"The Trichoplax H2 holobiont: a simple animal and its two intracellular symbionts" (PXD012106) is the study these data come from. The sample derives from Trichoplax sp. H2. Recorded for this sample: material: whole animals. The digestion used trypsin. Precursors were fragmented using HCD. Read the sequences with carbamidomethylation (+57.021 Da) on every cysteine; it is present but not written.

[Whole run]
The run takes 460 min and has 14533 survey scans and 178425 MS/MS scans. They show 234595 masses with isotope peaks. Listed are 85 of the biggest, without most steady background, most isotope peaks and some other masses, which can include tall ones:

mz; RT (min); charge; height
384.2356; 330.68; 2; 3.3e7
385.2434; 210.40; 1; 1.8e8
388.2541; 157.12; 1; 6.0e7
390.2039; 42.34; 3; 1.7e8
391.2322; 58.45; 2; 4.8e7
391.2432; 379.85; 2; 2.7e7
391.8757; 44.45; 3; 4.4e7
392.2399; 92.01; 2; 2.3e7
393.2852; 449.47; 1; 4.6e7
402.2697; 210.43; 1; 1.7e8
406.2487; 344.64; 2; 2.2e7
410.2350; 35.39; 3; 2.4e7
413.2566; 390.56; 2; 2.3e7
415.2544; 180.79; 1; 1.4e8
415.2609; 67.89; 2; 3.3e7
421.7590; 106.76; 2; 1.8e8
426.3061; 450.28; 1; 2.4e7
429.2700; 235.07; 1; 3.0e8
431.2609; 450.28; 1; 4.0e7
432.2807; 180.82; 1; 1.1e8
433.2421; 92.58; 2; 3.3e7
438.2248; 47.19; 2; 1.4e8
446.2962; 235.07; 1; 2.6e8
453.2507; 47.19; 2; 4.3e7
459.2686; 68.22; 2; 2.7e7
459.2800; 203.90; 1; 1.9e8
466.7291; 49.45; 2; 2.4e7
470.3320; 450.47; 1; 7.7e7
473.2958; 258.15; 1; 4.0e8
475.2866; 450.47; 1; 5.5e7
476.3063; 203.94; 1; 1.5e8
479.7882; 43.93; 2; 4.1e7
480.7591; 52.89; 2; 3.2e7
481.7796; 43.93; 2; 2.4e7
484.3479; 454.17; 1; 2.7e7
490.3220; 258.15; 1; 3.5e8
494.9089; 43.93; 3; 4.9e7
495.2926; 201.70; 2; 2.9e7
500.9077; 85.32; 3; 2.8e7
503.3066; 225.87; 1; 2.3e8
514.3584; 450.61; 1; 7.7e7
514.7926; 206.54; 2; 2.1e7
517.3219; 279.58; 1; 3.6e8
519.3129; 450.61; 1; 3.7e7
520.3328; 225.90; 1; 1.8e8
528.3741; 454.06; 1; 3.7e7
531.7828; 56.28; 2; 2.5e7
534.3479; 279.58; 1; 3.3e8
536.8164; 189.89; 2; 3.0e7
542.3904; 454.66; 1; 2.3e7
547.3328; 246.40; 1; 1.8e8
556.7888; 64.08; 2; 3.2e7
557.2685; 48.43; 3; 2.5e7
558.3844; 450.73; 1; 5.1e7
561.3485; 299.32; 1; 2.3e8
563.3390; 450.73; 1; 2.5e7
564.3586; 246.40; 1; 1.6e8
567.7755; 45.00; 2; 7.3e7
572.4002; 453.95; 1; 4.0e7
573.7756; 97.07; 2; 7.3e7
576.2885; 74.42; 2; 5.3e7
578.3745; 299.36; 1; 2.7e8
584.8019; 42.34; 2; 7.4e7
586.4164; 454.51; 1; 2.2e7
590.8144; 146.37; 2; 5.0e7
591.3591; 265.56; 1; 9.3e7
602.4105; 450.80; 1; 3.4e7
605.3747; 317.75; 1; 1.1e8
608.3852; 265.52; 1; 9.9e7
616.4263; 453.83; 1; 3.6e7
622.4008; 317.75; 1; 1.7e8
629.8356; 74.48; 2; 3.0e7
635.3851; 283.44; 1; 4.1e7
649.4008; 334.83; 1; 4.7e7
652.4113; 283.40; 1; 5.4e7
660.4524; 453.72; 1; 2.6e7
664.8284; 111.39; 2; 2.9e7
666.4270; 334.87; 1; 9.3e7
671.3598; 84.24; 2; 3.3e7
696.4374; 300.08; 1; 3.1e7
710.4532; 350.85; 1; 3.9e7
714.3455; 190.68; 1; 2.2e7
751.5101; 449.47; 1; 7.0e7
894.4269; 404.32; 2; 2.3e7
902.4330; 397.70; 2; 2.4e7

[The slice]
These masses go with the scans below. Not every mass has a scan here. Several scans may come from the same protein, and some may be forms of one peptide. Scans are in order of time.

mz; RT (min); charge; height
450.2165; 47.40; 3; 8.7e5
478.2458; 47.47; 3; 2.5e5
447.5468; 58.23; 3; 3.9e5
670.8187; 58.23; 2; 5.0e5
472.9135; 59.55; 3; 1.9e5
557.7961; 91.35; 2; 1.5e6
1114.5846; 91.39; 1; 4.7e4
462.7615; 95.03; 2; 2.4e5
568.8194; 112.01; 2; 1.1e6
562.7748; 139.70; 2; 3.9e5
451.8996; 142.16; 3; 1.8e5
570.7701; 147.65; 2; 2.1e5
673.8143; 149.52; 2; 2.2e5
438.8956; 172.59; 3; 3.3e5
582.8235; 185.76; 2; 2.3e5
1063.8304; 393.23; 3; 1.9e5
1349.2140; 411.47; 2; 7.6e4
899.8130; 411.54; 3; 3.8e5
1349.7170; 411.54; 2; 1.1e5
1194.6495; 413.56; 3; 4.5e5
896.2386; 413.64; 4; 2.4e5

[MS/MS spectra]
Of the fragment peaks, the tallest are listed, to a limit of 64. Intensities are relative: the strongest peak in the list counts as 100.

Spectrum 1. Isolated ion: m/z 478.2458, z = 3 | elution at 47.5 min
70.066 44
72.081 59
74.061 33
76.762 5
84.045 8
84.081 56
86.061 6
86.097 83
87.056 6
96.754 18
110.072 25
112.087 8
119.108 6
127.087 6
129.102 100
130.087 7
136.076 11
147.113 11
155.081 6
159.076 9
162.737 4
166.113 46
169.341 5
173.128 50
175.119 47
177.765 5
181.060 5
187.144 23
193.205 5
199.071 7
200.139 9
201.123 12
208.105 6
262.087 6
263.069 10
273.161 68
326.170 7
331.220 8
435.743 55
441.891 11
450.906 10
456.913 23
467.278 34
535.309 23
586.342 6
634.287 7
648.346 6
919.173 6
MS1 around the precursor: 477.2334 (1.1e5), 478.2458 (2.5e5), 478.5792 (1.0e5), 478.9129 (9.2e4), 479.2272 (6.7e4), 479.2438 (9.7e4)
Top candidate: M[Oxidation]DTAKPIDVDRR - very high, 98%
From: EF-hand domain-containing family member C2 (TRIADDRAFT_56103, B3RTZ8, Trichoplax adhaerens)
Ions assigned: 70.07 P immonium, 72.08 V immonium, 74.06 T immonium, 84.08 K-NH3 immonium, 86.10 L/I immonium, 112.09 R-NH3 immonium, 166.11 y2 2+, 175.12 y1, 199.07 b2-CH4SO, 200.14 int(AK), 263.07 b2, 273.16 y4 2+, 326.17 int(PID), 331.22 y2, 435.74 y7 2+, 456.91 p-CH4SO 3+, 535.31 y9 2+

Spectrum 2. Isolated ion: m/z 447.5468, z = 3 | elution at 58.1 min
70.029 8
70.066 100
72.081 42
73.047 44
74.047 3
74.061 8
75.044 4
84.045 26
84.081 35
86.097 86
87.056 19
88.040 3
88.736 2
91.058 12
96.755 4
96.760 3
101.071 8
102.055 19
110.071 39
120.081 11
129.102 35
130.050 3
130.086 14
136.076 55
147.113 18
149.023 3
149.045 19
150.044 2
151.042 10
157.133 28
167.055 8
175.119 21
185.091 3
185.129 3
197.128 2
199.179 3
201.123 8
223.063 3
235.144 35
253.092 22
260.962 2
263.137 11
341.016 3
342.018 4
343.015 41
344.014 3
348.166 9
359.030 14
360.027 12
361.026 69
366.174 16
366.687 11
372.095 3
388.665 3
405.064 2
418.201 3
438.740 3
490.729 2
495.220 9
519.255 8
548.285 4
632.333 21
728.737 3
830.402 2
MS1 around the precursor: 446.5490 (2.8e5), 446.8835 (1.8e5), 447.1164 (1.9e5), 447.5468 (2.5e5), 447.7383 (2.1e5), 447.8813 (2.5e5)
Top candidate: HDIENPSCQIK - very high, 98%
From: Pyridoxal kinase (TRIADDRAFT_25994, B3RX60, Trichoplax adhaerens)
Ions assigned: 70.07 P immonium, 74.06 y1 2+, 84.05 E-H2O immonium, 84.08 K-NH3 immonium, 86.10 L/I immonium, 87.06 N immonium, 88.04 D immonium, 101.07 Q immonium, 102.06 E immonium, 110.07 H immonium, 129.10 y1-H2O, 130.09 y1-NH3, 147.11 y1, 253.09 b2, 348.17 b3-H2O, 366.17 b3, 366.69 y6 2+, 388.67 b7-NH3 2+, 495.22 b4, 548.29 y4

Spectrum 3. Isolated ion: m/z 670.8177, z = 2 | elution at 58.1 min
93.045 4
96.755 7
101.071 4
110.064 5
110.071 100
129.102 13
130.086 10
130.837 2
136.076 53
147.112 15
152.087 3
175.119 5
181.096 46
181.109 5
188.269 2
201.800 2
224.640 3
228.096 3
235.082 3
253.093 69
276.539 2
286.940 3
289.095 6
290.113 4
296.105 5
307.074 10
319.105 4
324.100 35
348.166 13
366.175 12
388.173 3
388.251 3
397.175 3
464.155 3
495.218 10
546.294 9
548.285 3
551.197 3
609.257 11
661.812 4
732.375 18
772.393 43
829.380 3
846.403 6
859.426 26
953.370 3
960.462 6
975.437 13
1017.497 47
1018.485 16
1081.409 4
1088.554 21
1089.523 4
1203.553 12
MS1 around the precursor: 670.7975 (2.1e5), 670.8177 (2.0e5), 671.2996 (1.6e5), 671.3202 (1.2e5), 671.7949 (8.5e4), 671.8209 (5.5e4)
Same neutral mass as scan 2, at another charge and at about the same time. Recurring here: that scan's b2, b3, b4, y1 and y4.
Top candidate: HDIENPSCQIK - very high, 99%
From: Pyridoxal kinase (TRIADDRAFT_25994, B3RX60, Trichoplax adhaerens)
Ions assigned: 101.07 Q immonium, 110.07 H immonium, 129.10 y1-H2O, 130.09 y1-NH3, 147.11 y1, 235.08 b2-H2O, 253.09 b2, 289.10 int(CQ), 348.17 b3-H2O, 366.18 b3, 388.17 b7-H2O 2+, 388.25 y3, 397.18 b7 2+, 495.22 b4, 548.29 y4, 609.26 b5, 661.81 p-H2O 2+, 732.38 y6, 829.38 y7-NH3, 846.40 y7, 953.37 b8, 975.44 y8, 1081.41 b9, 1088.55 y9, 1203.55 y10
Further peaks fit a co-eluting peptide: YCGTSPESGNIR (2+), giving 175.12 y1, 324.10 b2, 546.29 y5, 772.39 y7, 859.43 y8, 960.46 y9, 1017.50 y10

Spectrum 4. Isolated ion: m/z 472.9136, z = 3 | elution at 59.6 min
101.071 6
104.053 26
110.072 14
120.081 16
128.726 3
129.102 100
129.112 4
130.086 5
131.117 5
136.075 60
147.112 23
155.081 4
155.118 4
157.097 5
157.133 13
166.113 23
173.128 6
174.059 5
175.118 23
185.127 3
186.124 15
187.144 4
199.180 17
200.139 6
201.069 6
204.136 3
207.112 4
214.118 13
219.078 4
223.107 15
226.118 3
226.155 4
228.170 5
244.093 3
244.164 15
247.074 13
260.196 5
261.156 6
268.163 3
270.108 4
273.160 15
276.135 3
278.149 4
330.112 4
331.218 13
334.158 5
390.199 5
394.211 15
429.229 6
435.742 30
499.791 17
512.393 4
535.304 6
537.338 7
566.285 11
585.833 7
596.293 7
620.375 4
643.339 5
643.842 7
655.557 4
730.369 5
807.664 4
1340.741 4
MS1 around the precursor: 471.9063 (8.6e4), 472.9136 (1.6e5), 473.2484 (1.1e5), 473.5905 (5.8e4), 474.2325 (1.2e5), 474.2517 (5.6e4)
Compared with scan 1, the neutral mass is about 16.00 Da lighter. Shared peaks include scan 1's y1, y2, y2 2+, y4 2+, y7 2+ and y9 2+. Moved by the same mass: scan 1's b2 to 247.07.
Top candidate: MDTAKPIDVDRR - very high, 99%
From: EF-hand domain-containing family member C2 (TRIADDRAFT_56103, B3RTZ8, Trichoplax adhaerens)
Ions assigned: 104.05 M immonium, 129.11 R immonium, 166.11 y2 2+, 175.12 y1, 219.08 a2, 247.07 b2, 273.16 y4 2+, 330.11 b3-H2O, 331.22 y2, 429.23 y11 3+, 435.74 y7 2+, 499.79 y8 2+, 535.30 y9 2+, 585.83 y10 2+, 643.34 y11 2+, 643.84 y11 2+ isotope

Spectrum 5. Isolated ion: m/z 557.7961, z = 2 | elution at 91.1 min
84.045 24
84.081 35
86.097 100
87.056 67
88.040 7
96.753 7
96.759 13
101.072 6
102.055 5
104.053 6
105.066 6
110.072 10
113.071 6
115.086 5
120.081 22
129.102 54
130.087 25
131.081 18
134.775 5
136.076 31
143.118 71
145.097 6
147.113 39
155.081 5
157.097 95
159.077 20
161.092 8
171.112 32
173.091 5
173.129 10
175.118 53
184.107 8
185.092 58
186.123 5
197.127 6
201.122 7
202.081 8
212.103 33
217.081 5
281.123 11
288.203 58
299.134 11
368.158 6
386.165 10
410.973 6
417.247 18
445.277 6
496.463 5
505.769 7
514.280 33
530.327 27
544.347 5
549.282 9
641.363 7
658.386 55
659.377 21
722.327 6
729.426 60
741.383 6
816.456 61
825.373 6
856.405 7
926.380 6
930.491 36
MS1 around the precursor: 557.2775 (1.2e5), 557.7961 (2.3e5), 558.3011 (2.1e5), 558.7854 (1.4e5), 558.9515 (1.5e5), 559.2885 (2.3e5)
Top candidate: SPNSAQLELR - very high, 99%
From: Pyridoxal kinase (TRIADDRAFT_25994, B3RX60, Trichoplax adhaerens)
Ions assigned: 84.05 E-H2O immonium, 86.10 L/I immonium, 87.06 N immonium, 101.07 Q immonium, 102.06 E immonium, 131.08 int(SA-CO), 157.10 a2, 159.08 int(SA), 175.12 y1, 184.11 int(PN-CO), 185.09 b2, 202.08 int(NS), 212.10 int(PN), 281.12 b3-H2O, 288.20 y2, 299.13 b3, 368.16 b4-H2O, 386.17 b4, 417.25 y3, 505.77 y9-NH3 2+, 514.28 y9 2+, 530.33 y4, 549.28 p-NH3 2+, 641.36 y5-NH3, 658.39 y5, 729.43 y6, 816.46 y7, 930.49 y8

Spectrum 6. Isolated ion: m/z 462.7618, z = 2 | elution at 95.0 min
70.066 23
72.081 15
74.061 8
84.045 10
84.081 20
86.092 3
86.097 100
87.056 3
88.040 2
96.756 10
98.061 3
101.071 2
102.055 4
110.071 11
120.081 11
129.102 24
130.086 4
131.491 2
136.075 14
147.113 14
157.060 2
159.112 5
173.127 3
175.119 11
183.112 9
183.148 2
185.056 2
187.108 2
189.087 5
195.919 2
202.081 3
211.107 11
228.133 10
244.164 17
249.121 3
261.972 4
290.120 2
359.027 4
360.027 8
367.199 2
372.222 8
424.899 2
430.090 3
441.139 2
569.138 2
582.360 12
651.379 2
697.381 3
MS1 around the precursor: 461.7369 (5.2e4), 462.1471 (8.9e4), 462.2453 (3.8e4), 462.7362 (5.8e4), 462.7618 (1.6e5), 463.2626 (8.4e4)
Top candidate: LNDPIGAPK - very high, 99%
From: EF-hand domain-containing family member C2 (TRIADDRAFT_56103, B3RTZ8, Trichoplax adhaerens)
Ions assigned: 70.07 P immonium, 84.08 K-NH3 immonium, 86.10 L/I immonium, 87.06 N immonium, 88.04 D immonium, 129.10 y1-H2O, 130.09 y1-NH3, 147.11 y1, 211.11 b2-NH3, 228.13 b2, 244.16 y2, 372.22 y4, 582.36 y6, 697.38 y7

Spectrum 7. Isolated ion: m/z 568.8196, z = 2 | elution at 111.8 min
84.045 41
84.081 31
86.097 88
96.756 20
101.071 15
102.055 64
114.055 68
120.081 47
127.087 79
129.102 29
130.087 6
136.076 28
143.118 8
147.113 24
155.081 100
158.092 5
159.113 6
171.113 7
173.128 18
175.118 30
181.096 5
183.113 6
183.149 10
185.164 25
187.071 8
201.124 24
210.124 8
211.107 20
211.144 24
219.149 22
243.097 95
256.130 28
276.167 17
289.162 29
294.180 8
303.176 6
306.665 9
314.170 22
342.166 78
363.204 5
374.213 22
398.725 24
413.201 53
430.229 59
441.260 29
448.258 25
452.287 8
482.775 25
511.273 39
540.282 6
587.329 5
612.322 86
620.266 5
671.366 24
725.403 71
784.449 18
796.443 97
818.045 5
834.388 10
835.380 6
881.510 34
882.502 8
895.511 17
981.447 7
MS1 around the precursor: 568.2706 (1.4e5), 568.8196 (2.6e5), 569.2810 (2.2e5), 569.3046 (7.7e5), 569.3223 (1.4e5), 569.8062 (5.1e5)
Top candidate: GPTPLLQPGEK - very high, 99%
From: EF-hand domain-containing family member C2 (TRIADDRAFT_56103, B3RTZ8, Trichoplax adhaerens)
Ions assigned: 84.05 E-H2O immonium, 84.08 K-NH3 immonium, 86.10 L/I immonium, 101.07 Q immonium, 102.06 E immonium, 127.09 a2, 129.10 y1-H2O, 130.09 y1-NH3, 147.11 y1, 155.08 b2, 256.13 b3, 413.20 y4-NH3, 430.23 y4, 441.26 y8 2+, 448.26 b5-H2O, 452.29 int(PLLQ), 482.78 y9-H2O 2+, 540.28 y5-H2O, 671.37 y6, 784.45 y7, 881.51 y8

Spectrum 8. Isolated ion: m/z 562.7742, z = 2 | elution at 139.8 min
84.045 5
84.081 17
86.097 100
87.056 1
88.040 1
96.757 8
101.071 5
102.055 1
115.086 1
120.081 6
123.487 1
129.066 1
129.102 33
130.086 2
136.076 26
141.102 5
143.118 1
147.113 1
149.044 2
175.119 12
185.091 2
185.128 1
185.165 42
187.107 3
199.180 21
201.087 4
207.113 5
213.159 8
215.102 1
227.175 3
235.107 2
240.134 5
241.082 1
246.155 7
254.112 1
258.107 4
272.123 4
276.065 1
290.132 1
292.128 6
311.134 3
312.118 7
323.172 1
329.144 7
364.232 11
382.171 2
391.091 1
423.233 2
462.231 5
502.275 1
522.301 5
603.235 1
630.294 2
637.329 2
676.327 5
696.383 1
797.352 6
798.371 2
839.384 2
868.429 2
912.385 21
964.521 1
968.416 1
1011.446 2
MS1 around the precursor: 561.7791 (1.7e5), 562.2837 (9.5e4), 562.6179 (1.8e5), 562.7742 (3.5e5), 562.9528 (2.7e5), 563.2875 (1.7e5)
Top candidate: IVDCDVFTR - very high, 99%
From: EF-hand domain-containing family member C2 (TRIADDRAFT_56103, B3RTZ8, Trichoplax adhaerens)
Ions assigned: 86.10 L/I immonium, 88.04 D immonium, 120.08 F immonium, 175.12 y1, 185.17 a2, 187.11 int(VD-CO), 213.16 b2, 215.10 int(VD), 276.07 int(DC), 391.09 int(DCD), 423.23 y3, 522.30 y4, 603.24 b5, 637.33 y5, 797.35 y6, 912.39 y7, 1011.45 y8

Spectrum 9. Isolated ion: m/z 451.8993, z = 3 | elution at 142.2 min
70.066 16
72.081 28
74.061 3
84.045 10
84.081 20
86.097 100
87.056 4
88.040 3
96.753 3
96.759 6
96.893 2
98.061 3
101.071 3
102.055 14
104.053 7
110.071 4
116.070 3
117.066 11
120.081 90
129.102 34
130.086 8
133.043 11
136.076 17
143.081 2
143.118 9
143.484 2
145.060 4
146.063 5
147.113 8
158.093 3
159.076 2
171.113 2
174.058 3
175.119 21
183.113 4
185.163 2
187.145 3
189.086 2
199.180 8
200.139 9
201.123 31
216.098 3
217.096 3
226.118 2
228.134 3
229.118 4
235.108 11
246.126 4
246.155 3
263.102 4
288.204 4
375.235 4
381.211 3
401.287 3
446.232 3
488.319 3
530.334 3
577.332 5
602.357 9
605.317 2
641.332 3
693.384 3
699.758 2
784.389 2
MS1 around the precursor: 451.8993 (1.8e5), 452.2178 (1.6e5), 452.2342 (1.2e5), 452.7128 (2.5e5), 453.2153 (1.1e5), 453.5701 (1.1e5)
Top candidate: SGCLDKYELLR - very high, 99%
From: EF-hand domain-containing family member C2 (TRIADDRAFT_56103, B3RTZ8, Trichoplax adhaerens)
Ions assigned: 84.05 E-H2O immonium, 84.08 K-NH3 immonium, 86.10 L/I immonium, 88.04 D immonium, 102.06 E immonium, 117.07 a2, 133.04 C(cam) immonium, 136.08 Y immonium, 145.06 b2, 158.09 y1-NH3, 175.12 y1, 288.20 y2, 401.29 y3, 530.33 y4, 605.32 y9 2+

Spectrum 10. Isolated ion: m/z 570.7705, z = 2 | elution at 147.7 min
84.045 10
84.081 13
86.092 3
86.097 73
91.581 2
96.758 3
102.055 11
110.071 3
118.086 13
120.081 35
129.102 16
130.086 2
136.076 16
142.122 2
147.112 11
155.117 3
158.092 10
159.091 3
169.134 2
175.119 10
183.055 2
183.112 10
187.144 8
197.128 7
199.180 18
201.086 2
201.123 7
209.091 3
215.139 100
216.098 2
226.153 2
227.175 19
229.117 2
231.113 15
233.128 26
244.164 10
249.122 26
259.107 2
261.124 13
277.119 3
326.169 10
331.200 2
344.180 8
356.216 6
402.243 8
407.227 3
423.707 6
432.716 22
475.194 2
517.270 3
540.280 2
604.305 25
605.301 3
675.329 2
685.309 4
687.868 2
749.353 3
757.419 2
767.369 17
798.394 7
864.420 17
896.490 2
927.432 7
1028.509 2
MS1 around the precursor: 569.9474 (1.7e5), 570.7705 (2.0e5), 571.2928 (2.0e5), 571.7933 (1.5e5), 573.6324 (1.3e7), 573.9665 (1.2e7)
Top candidate: EFPYSDINR - very high, 99%
From: EF-hand domain-containing family member C2 (TRIADDRAFT_56103, B3RTZ8, Trichoplax adhaerens)
Ions assigned: 84.05 E-H2O immonium, 86.10 L/I immonium, 102.06 a1, 120.08 F immonium, 136.08 Y immonium, 158.09 y1-NH3, 175.12 y1, 201.12 int(DI-CO), 229.12 int(DI), 233.13 int(PY-CO), 249.12 a2, 259.11 b2-H2O, 261.12 int(PY), 277.12 b2, 402.24 y3, 423.71 y7-H2O 2+, 432.72 y7 2+, 517.27 y4, 604.31 y5, 749.35 y6-H2O, 767.37 y6, 864.42 y7

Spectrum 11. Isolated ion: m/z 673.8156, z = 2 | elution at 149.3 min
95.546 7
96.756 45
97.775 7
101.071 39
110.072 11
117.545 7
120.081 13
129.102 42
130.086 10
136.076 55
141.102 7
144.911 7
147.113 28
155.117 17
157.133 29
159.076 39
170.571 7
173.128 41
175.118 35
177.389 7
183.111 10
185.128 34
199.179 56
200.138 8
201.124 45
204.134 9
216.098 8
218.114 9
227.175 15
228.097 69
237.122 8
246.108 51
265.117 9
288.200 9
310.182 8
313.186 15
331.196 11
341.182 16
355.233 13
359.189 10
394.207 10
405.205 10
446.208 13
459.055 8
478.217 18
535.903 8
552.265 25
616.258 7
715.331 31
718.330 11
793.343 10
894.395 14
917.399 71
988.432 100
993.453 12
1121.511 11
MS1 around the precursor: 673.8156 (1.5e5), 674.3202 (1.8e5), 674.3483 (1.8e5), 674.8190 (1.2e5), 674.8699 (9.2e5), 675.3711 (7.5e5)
Top candidate: TGSIASDFYTER - very high, 99%
From: EF-hand domain-containing family member C2 (TRIADDRAFT_56103, B3RTZ8, Trichoplax adhaerens)
Ions assigned: 120.08 F immonium, 136.08 Y immonium, 157.13 int(IA-CO), 159.08 b2, 173.13 int(SI-CO), 175.12 y1, 183.11 int(SI-H2O), 185.13 int(IA), 201.12 int(SI), 218.11 a3, 228.10 b3-H2O, 237.12 int(YT-CO), 246.11 b3, 265.12 int(YT), 331.20 a4, 341.18 b4-H2O, 359.19 b4, 405.21 y3, 715.33 y5, 917.40 y7, 988.43 y8

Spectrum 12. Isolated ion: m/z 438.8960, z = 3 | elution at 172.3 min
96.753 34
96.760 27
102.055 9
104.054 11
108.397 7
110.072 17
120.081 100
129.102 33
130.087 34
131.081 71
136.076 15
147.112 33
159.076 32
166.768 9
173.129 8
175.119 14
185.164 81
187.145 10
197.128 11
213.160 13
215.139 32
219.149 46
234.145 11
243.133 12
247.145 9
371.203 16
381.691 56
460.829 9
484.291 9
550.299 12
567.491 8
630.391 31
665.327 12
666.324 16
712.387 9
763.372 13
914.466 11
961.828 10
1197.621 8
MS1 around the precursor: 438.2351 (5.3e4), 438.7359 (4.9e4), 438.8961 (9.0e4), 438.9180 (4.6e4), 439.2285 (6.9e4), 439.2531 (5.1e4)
Top candidate: SAIEAMDILHSK - very high, 99%
From: Pyridoxal kinase (TRIADDRAFT_25994, B3RX60, Trichoplax adhaerens)
Ions assigned: 102.06 E immonium, 104.05 M immonium, 110.07 H immonium, 129.10 y1-H2O, 130.09 y1-NH3, 131.08 a2, 147.11 y1, 159.08 b2, 234.15 y2, 371.20 y3, 484.29 y4, 712.39 y6, 914.47 y8

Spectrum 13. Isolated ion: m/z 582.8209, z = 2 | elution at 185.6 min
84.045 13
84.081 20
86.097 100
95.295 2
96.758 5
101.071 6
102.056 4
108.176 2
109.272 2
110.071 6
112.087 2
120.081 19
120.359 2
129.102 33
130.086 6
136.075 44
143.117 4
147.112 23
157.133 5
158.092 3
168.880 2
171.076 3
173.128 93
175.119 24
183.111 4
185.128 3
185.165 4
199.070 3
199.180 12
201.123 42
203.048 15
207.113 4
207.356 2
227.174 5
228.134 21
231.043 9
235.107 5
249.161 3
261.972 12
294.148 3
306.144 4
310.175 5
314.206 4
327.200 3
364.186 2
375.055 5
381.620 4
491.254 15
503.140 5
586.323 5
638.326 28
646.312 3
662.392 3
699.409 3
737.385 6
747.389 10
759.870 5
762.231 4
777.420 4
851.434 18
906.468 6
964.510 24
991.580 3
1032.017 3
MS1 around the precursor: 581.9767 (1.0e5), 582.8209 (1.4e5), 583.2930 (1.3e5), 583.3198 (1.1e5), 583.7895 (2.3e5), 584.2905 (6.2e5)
Top candidate: TVLNVFGTASR - very high, 99%
From: EF-hand domain-containing family member C2 (TRIADDRAFT_56103, B3RTZ8, Trichoplax adhaerens)
Ions assigned: 86.10 L/I immonium, 112.09 R-NH3 immonium, 120.08 F immonium, 158.09 y1-NH3, 173.13 a2, 175.12 y1, 183.11 b2-H2O, 201.12 b2, 228.13 int(LN), 306.14 int(FGT), 314.21 b3, 327.20 int(VLN), 491.25 y5, 638.33 y6, 737.39 y7, 851.43 y8, 964.51 y9

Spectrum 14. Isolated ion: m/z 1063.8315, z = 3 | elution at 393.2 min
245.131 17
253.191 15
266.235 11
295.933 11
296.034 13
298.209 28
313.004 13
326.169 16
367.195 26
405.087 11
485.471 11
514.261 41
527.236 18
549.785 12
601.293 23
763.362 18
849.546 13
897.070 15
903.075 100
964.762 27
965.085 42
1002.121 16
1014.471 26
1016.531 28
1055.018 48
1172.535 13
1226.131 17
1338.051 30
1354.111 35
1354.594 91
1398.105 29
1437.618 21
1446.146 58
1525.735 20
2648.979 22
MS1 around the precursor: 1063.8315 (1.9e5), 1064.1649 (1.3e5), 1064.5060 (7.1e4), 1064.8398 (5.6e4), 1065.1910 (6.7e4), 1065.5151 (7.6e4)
Top candidate: IALPSPNDDEFYSVDHFNIGNELSFYGK selected as M+1 - low, 60% or IALPSPN[Deamidated]DDEFYSVDHFNIGNELSFYGK - very low, 30%
The 1 Da shift has two readings: isotope or deamidation.
From: EF-hand domain-containing family member C2 (TRIADDRAFT_56103, B3RTZ8, Trichoplax adhaerens)
Ions assigned (best match): 298.21 b3, 367.20 y3, 514.26 y4, 601.29 y5, 763.36 y13 2+, 1002.12 y26 3+, 1014.47 y9, 1354.11 y23 2+, 1437.62 y25-NH3 2+, 1446.15 y25 2+, 1525.74 y13

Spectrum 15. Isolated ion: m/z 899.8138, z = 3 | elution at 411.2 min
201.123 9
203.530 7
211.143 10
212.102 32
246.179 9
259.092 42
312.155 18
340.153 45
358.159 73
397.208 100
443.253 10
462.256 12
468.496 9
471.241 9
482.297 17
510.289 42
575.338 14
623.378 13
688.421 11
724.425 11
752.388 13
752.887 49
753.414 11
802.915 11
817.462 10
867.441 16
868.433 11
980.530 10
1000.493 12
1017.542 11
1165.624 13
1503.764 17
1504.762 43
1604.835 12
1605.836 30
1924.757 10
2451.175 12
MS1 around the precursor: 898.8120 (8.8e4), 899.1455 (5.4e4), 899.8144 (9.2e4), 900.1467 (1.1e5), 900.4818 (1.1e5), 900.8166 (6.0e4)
Top candidate: EEVIPLADIITPNQFEAEILTDVK - very high, 99%
From: Pyridoxal kinase (TRIADDRAFT_25994, B3RX60, Trichoplax adhaerens)
Ions assigned: 211.14 int(IP), 212.10 int(PN), 246.18 y2, 259.09 b2, 340.15 b3-H2O, 358.16 b3, 397.21 int(PLAD), 462.26 y4, 471.24 b4, 510.29 int(PLADI), 575.34 y5, 623.38 int(PLADII), 688.42 y6, 752.39 y13 2+, 802.92 y14 2+, 817.46 y7, 867.44 b8, 980.53 b9, 1017.54 y9, 1503.76 y13, 1604.84 y14

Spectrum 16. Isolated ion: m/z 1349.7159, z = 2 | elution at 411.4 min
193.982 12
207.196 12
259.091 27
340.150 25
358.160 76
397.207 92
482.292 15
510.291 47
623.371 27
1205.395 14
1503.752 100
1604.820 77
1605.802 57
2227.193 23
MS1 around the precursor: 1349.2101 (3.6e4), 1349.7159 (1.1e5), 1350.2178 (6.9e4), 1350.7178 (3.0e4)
Top candidate: EEVIPLADIITPNQFEAEILTDVK selected as M+1 - low, 60% or none of these - low, 40%
From: Pyridoxal kinase (TRIADDRAFT_25994, B3RX60, Trichoplax adhaerens), if the peptide is right
Ions assigned: 259.09 b2, 340.15 b3-H2O, 358.16 b3, 397.21 int(PLAD), 510.29 int(PLADI), 623.37 int(PLADII), 1503.75 y13, 1604.82 y14, 2227.19 y20

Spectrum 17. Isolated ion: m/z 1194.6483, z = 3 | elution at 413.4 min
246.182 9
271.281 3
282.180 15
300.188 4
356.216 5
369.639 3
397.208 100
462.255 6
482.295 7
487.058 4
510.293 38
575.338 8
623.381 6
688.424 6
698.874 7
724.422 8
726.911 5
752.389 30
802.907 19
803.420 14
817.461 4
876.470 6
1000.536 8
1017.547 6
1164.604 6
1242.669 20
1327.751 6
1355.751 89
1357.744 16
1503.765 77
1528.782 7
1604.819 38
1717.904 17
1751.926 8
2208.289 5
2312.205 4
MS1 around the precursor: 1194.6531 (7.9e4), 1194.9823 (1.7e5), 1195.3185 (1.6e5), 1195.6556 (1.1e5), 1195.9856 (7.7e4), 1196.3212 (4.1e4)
Relative to scan 15, this peptide measures about 884.50 Da heavier. Recurring here: scan 15's y5, y6, y7, y9, y13, y13 2+, y14 and y14 2+. Moved by the same mass: scan 15's b3 to 1242.67 (b10 here), b4 to 1355.75 (b11 here), b8 to 1751.93 (b15 here).
Top candidate: ELLPIYREEVIPLADIITPNQFEAEILTDVK - very high, 99%
From: Pyridoxal kinase (TRIADDRAFT_25994, B3RX60, Trichoplax adhaerens)
Ions assigned: 246.18 y2, 282.18 int(PLA), 356.22 b3, 397.21 int(PLAD), 462.26 y4, 510.29 int(PLADI), 575.34 y5, 688.42 y6, 726.91 b12 2+, 752.39 y13 2+, 802.91 y14 2+, 817.46 y7, 876.47 b15 2+, 1000.54 y9-NH3, 1017.55 y9, 1164.60 y10, 1242.67 b10, 1327.75 a11, 1355.75 b11, 1503.77 y13, 1604.82 y14, 1717.90 y15, 1751.93 b15

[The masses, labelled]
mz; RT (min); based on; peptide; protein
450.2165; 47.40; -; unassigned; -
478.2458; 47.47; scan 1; M[Oxidation]DTAKPIDVDRR; EF-hand domain-containing family member C2 (B3RTZ8)
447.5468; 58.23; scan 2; HDIENPSCQIK; Pyridoxal kinase (B3RX60)
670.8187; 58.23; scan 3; HDIENPSCQIK; Pyridoxal kinase (B3RX60)
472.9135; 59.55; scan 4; MDTAKPIDVDRR; EF-hand domain-containing family member C2 (B3RTZ8)
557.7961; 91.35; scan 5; SPNSAQLELR; Pyridoxal kinase (B3RX60)
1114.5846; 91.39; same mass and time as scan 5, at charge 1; SPNSAQLELR; Pyridoxal kinase (B3RX60)
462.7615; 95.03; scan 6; LNDPIGAPK; EF-hand domain-containing family member C2 (B3RTZ8)
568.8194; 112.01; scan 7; GPTPLLQPGEK; EF-hand domain-containing family member C2 (B3RTZ8)
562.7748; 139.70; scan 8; IVDCDVFTR; EF-hand domain-containing family member C2 (B3RTZ8)
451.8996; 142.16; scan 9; SGCLDKYELLR; EF-hand domain-containing family member C2 (B3RTZ8)
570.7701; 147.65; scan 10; EFPYSDINR; EF-hand domain-containing family member C2 (B3RTZ8)
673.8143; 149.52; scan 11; TGSIASDFYTER; EF-hand domain-containing family member C2 (B3RTZ8)
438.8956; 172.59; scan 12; SAIEAMDILHSK; Pyridoxal kinase (B3RX60)
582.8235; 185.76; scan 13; TVLNVFGTASR; EF-hand domain-containing family member C2 (B3RTZ8)
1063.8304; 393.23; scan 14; IALPSPNDDEFYSVDHFNIGNELSFYGK selected as M+1 (uncertain); EF-hand domain-containing family member C2 (B3RTZ8)
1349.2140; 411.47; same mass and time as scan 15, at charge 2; EEVIPLADIITPNQFEAEILTDVK; Pyridoxal kinase (B3RX60)
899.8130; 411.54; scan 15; EEVIPLADIITPNQFEAEILTDVK; Pyridoxal kinase (B3RX60)
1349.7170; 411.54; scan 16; EEVIPLADIITPNQFEAEILTDVK selected as M+1 (uncertain); Pyridoxal kinase (B3RX60), if the peptide is right
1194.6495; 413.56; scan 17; ELLPIYREEVIPLADIITPNQFEAEILTDVK; Pyridoxal kinase (B3RX60)
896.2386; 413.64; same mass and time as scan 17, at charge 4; ELLPIYREEVIPLADIITPNQFEAEILTDVK; Pyridoxal kinase (B3RX60)

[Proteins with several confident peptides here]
- Scans 1, 4, 6, 7, 8, 9, 10, 11, 13 and 14: 9 peptides of EF-hand domain-containing family member C2 (TRIADDRAFT_56103, B3RTZ8, Trichoplax adhaerens). These scans cover residues 138-165, 169-177, 187-195, 289-299, 303-313, 324-335, 439-450, 536-544 and 646-656 of its 751 residues.
- Scans 2, 3, 5, 12, 15 and 17: 5 peptides of Pyridoxal kinase (TRIADDRAFT_25994, B3RX60, Trichoplax adhaerens). These scans cover residues 126-156, 162-173, 271-280 and 286-296 of its 300 residues. Scan 16 may belong here too.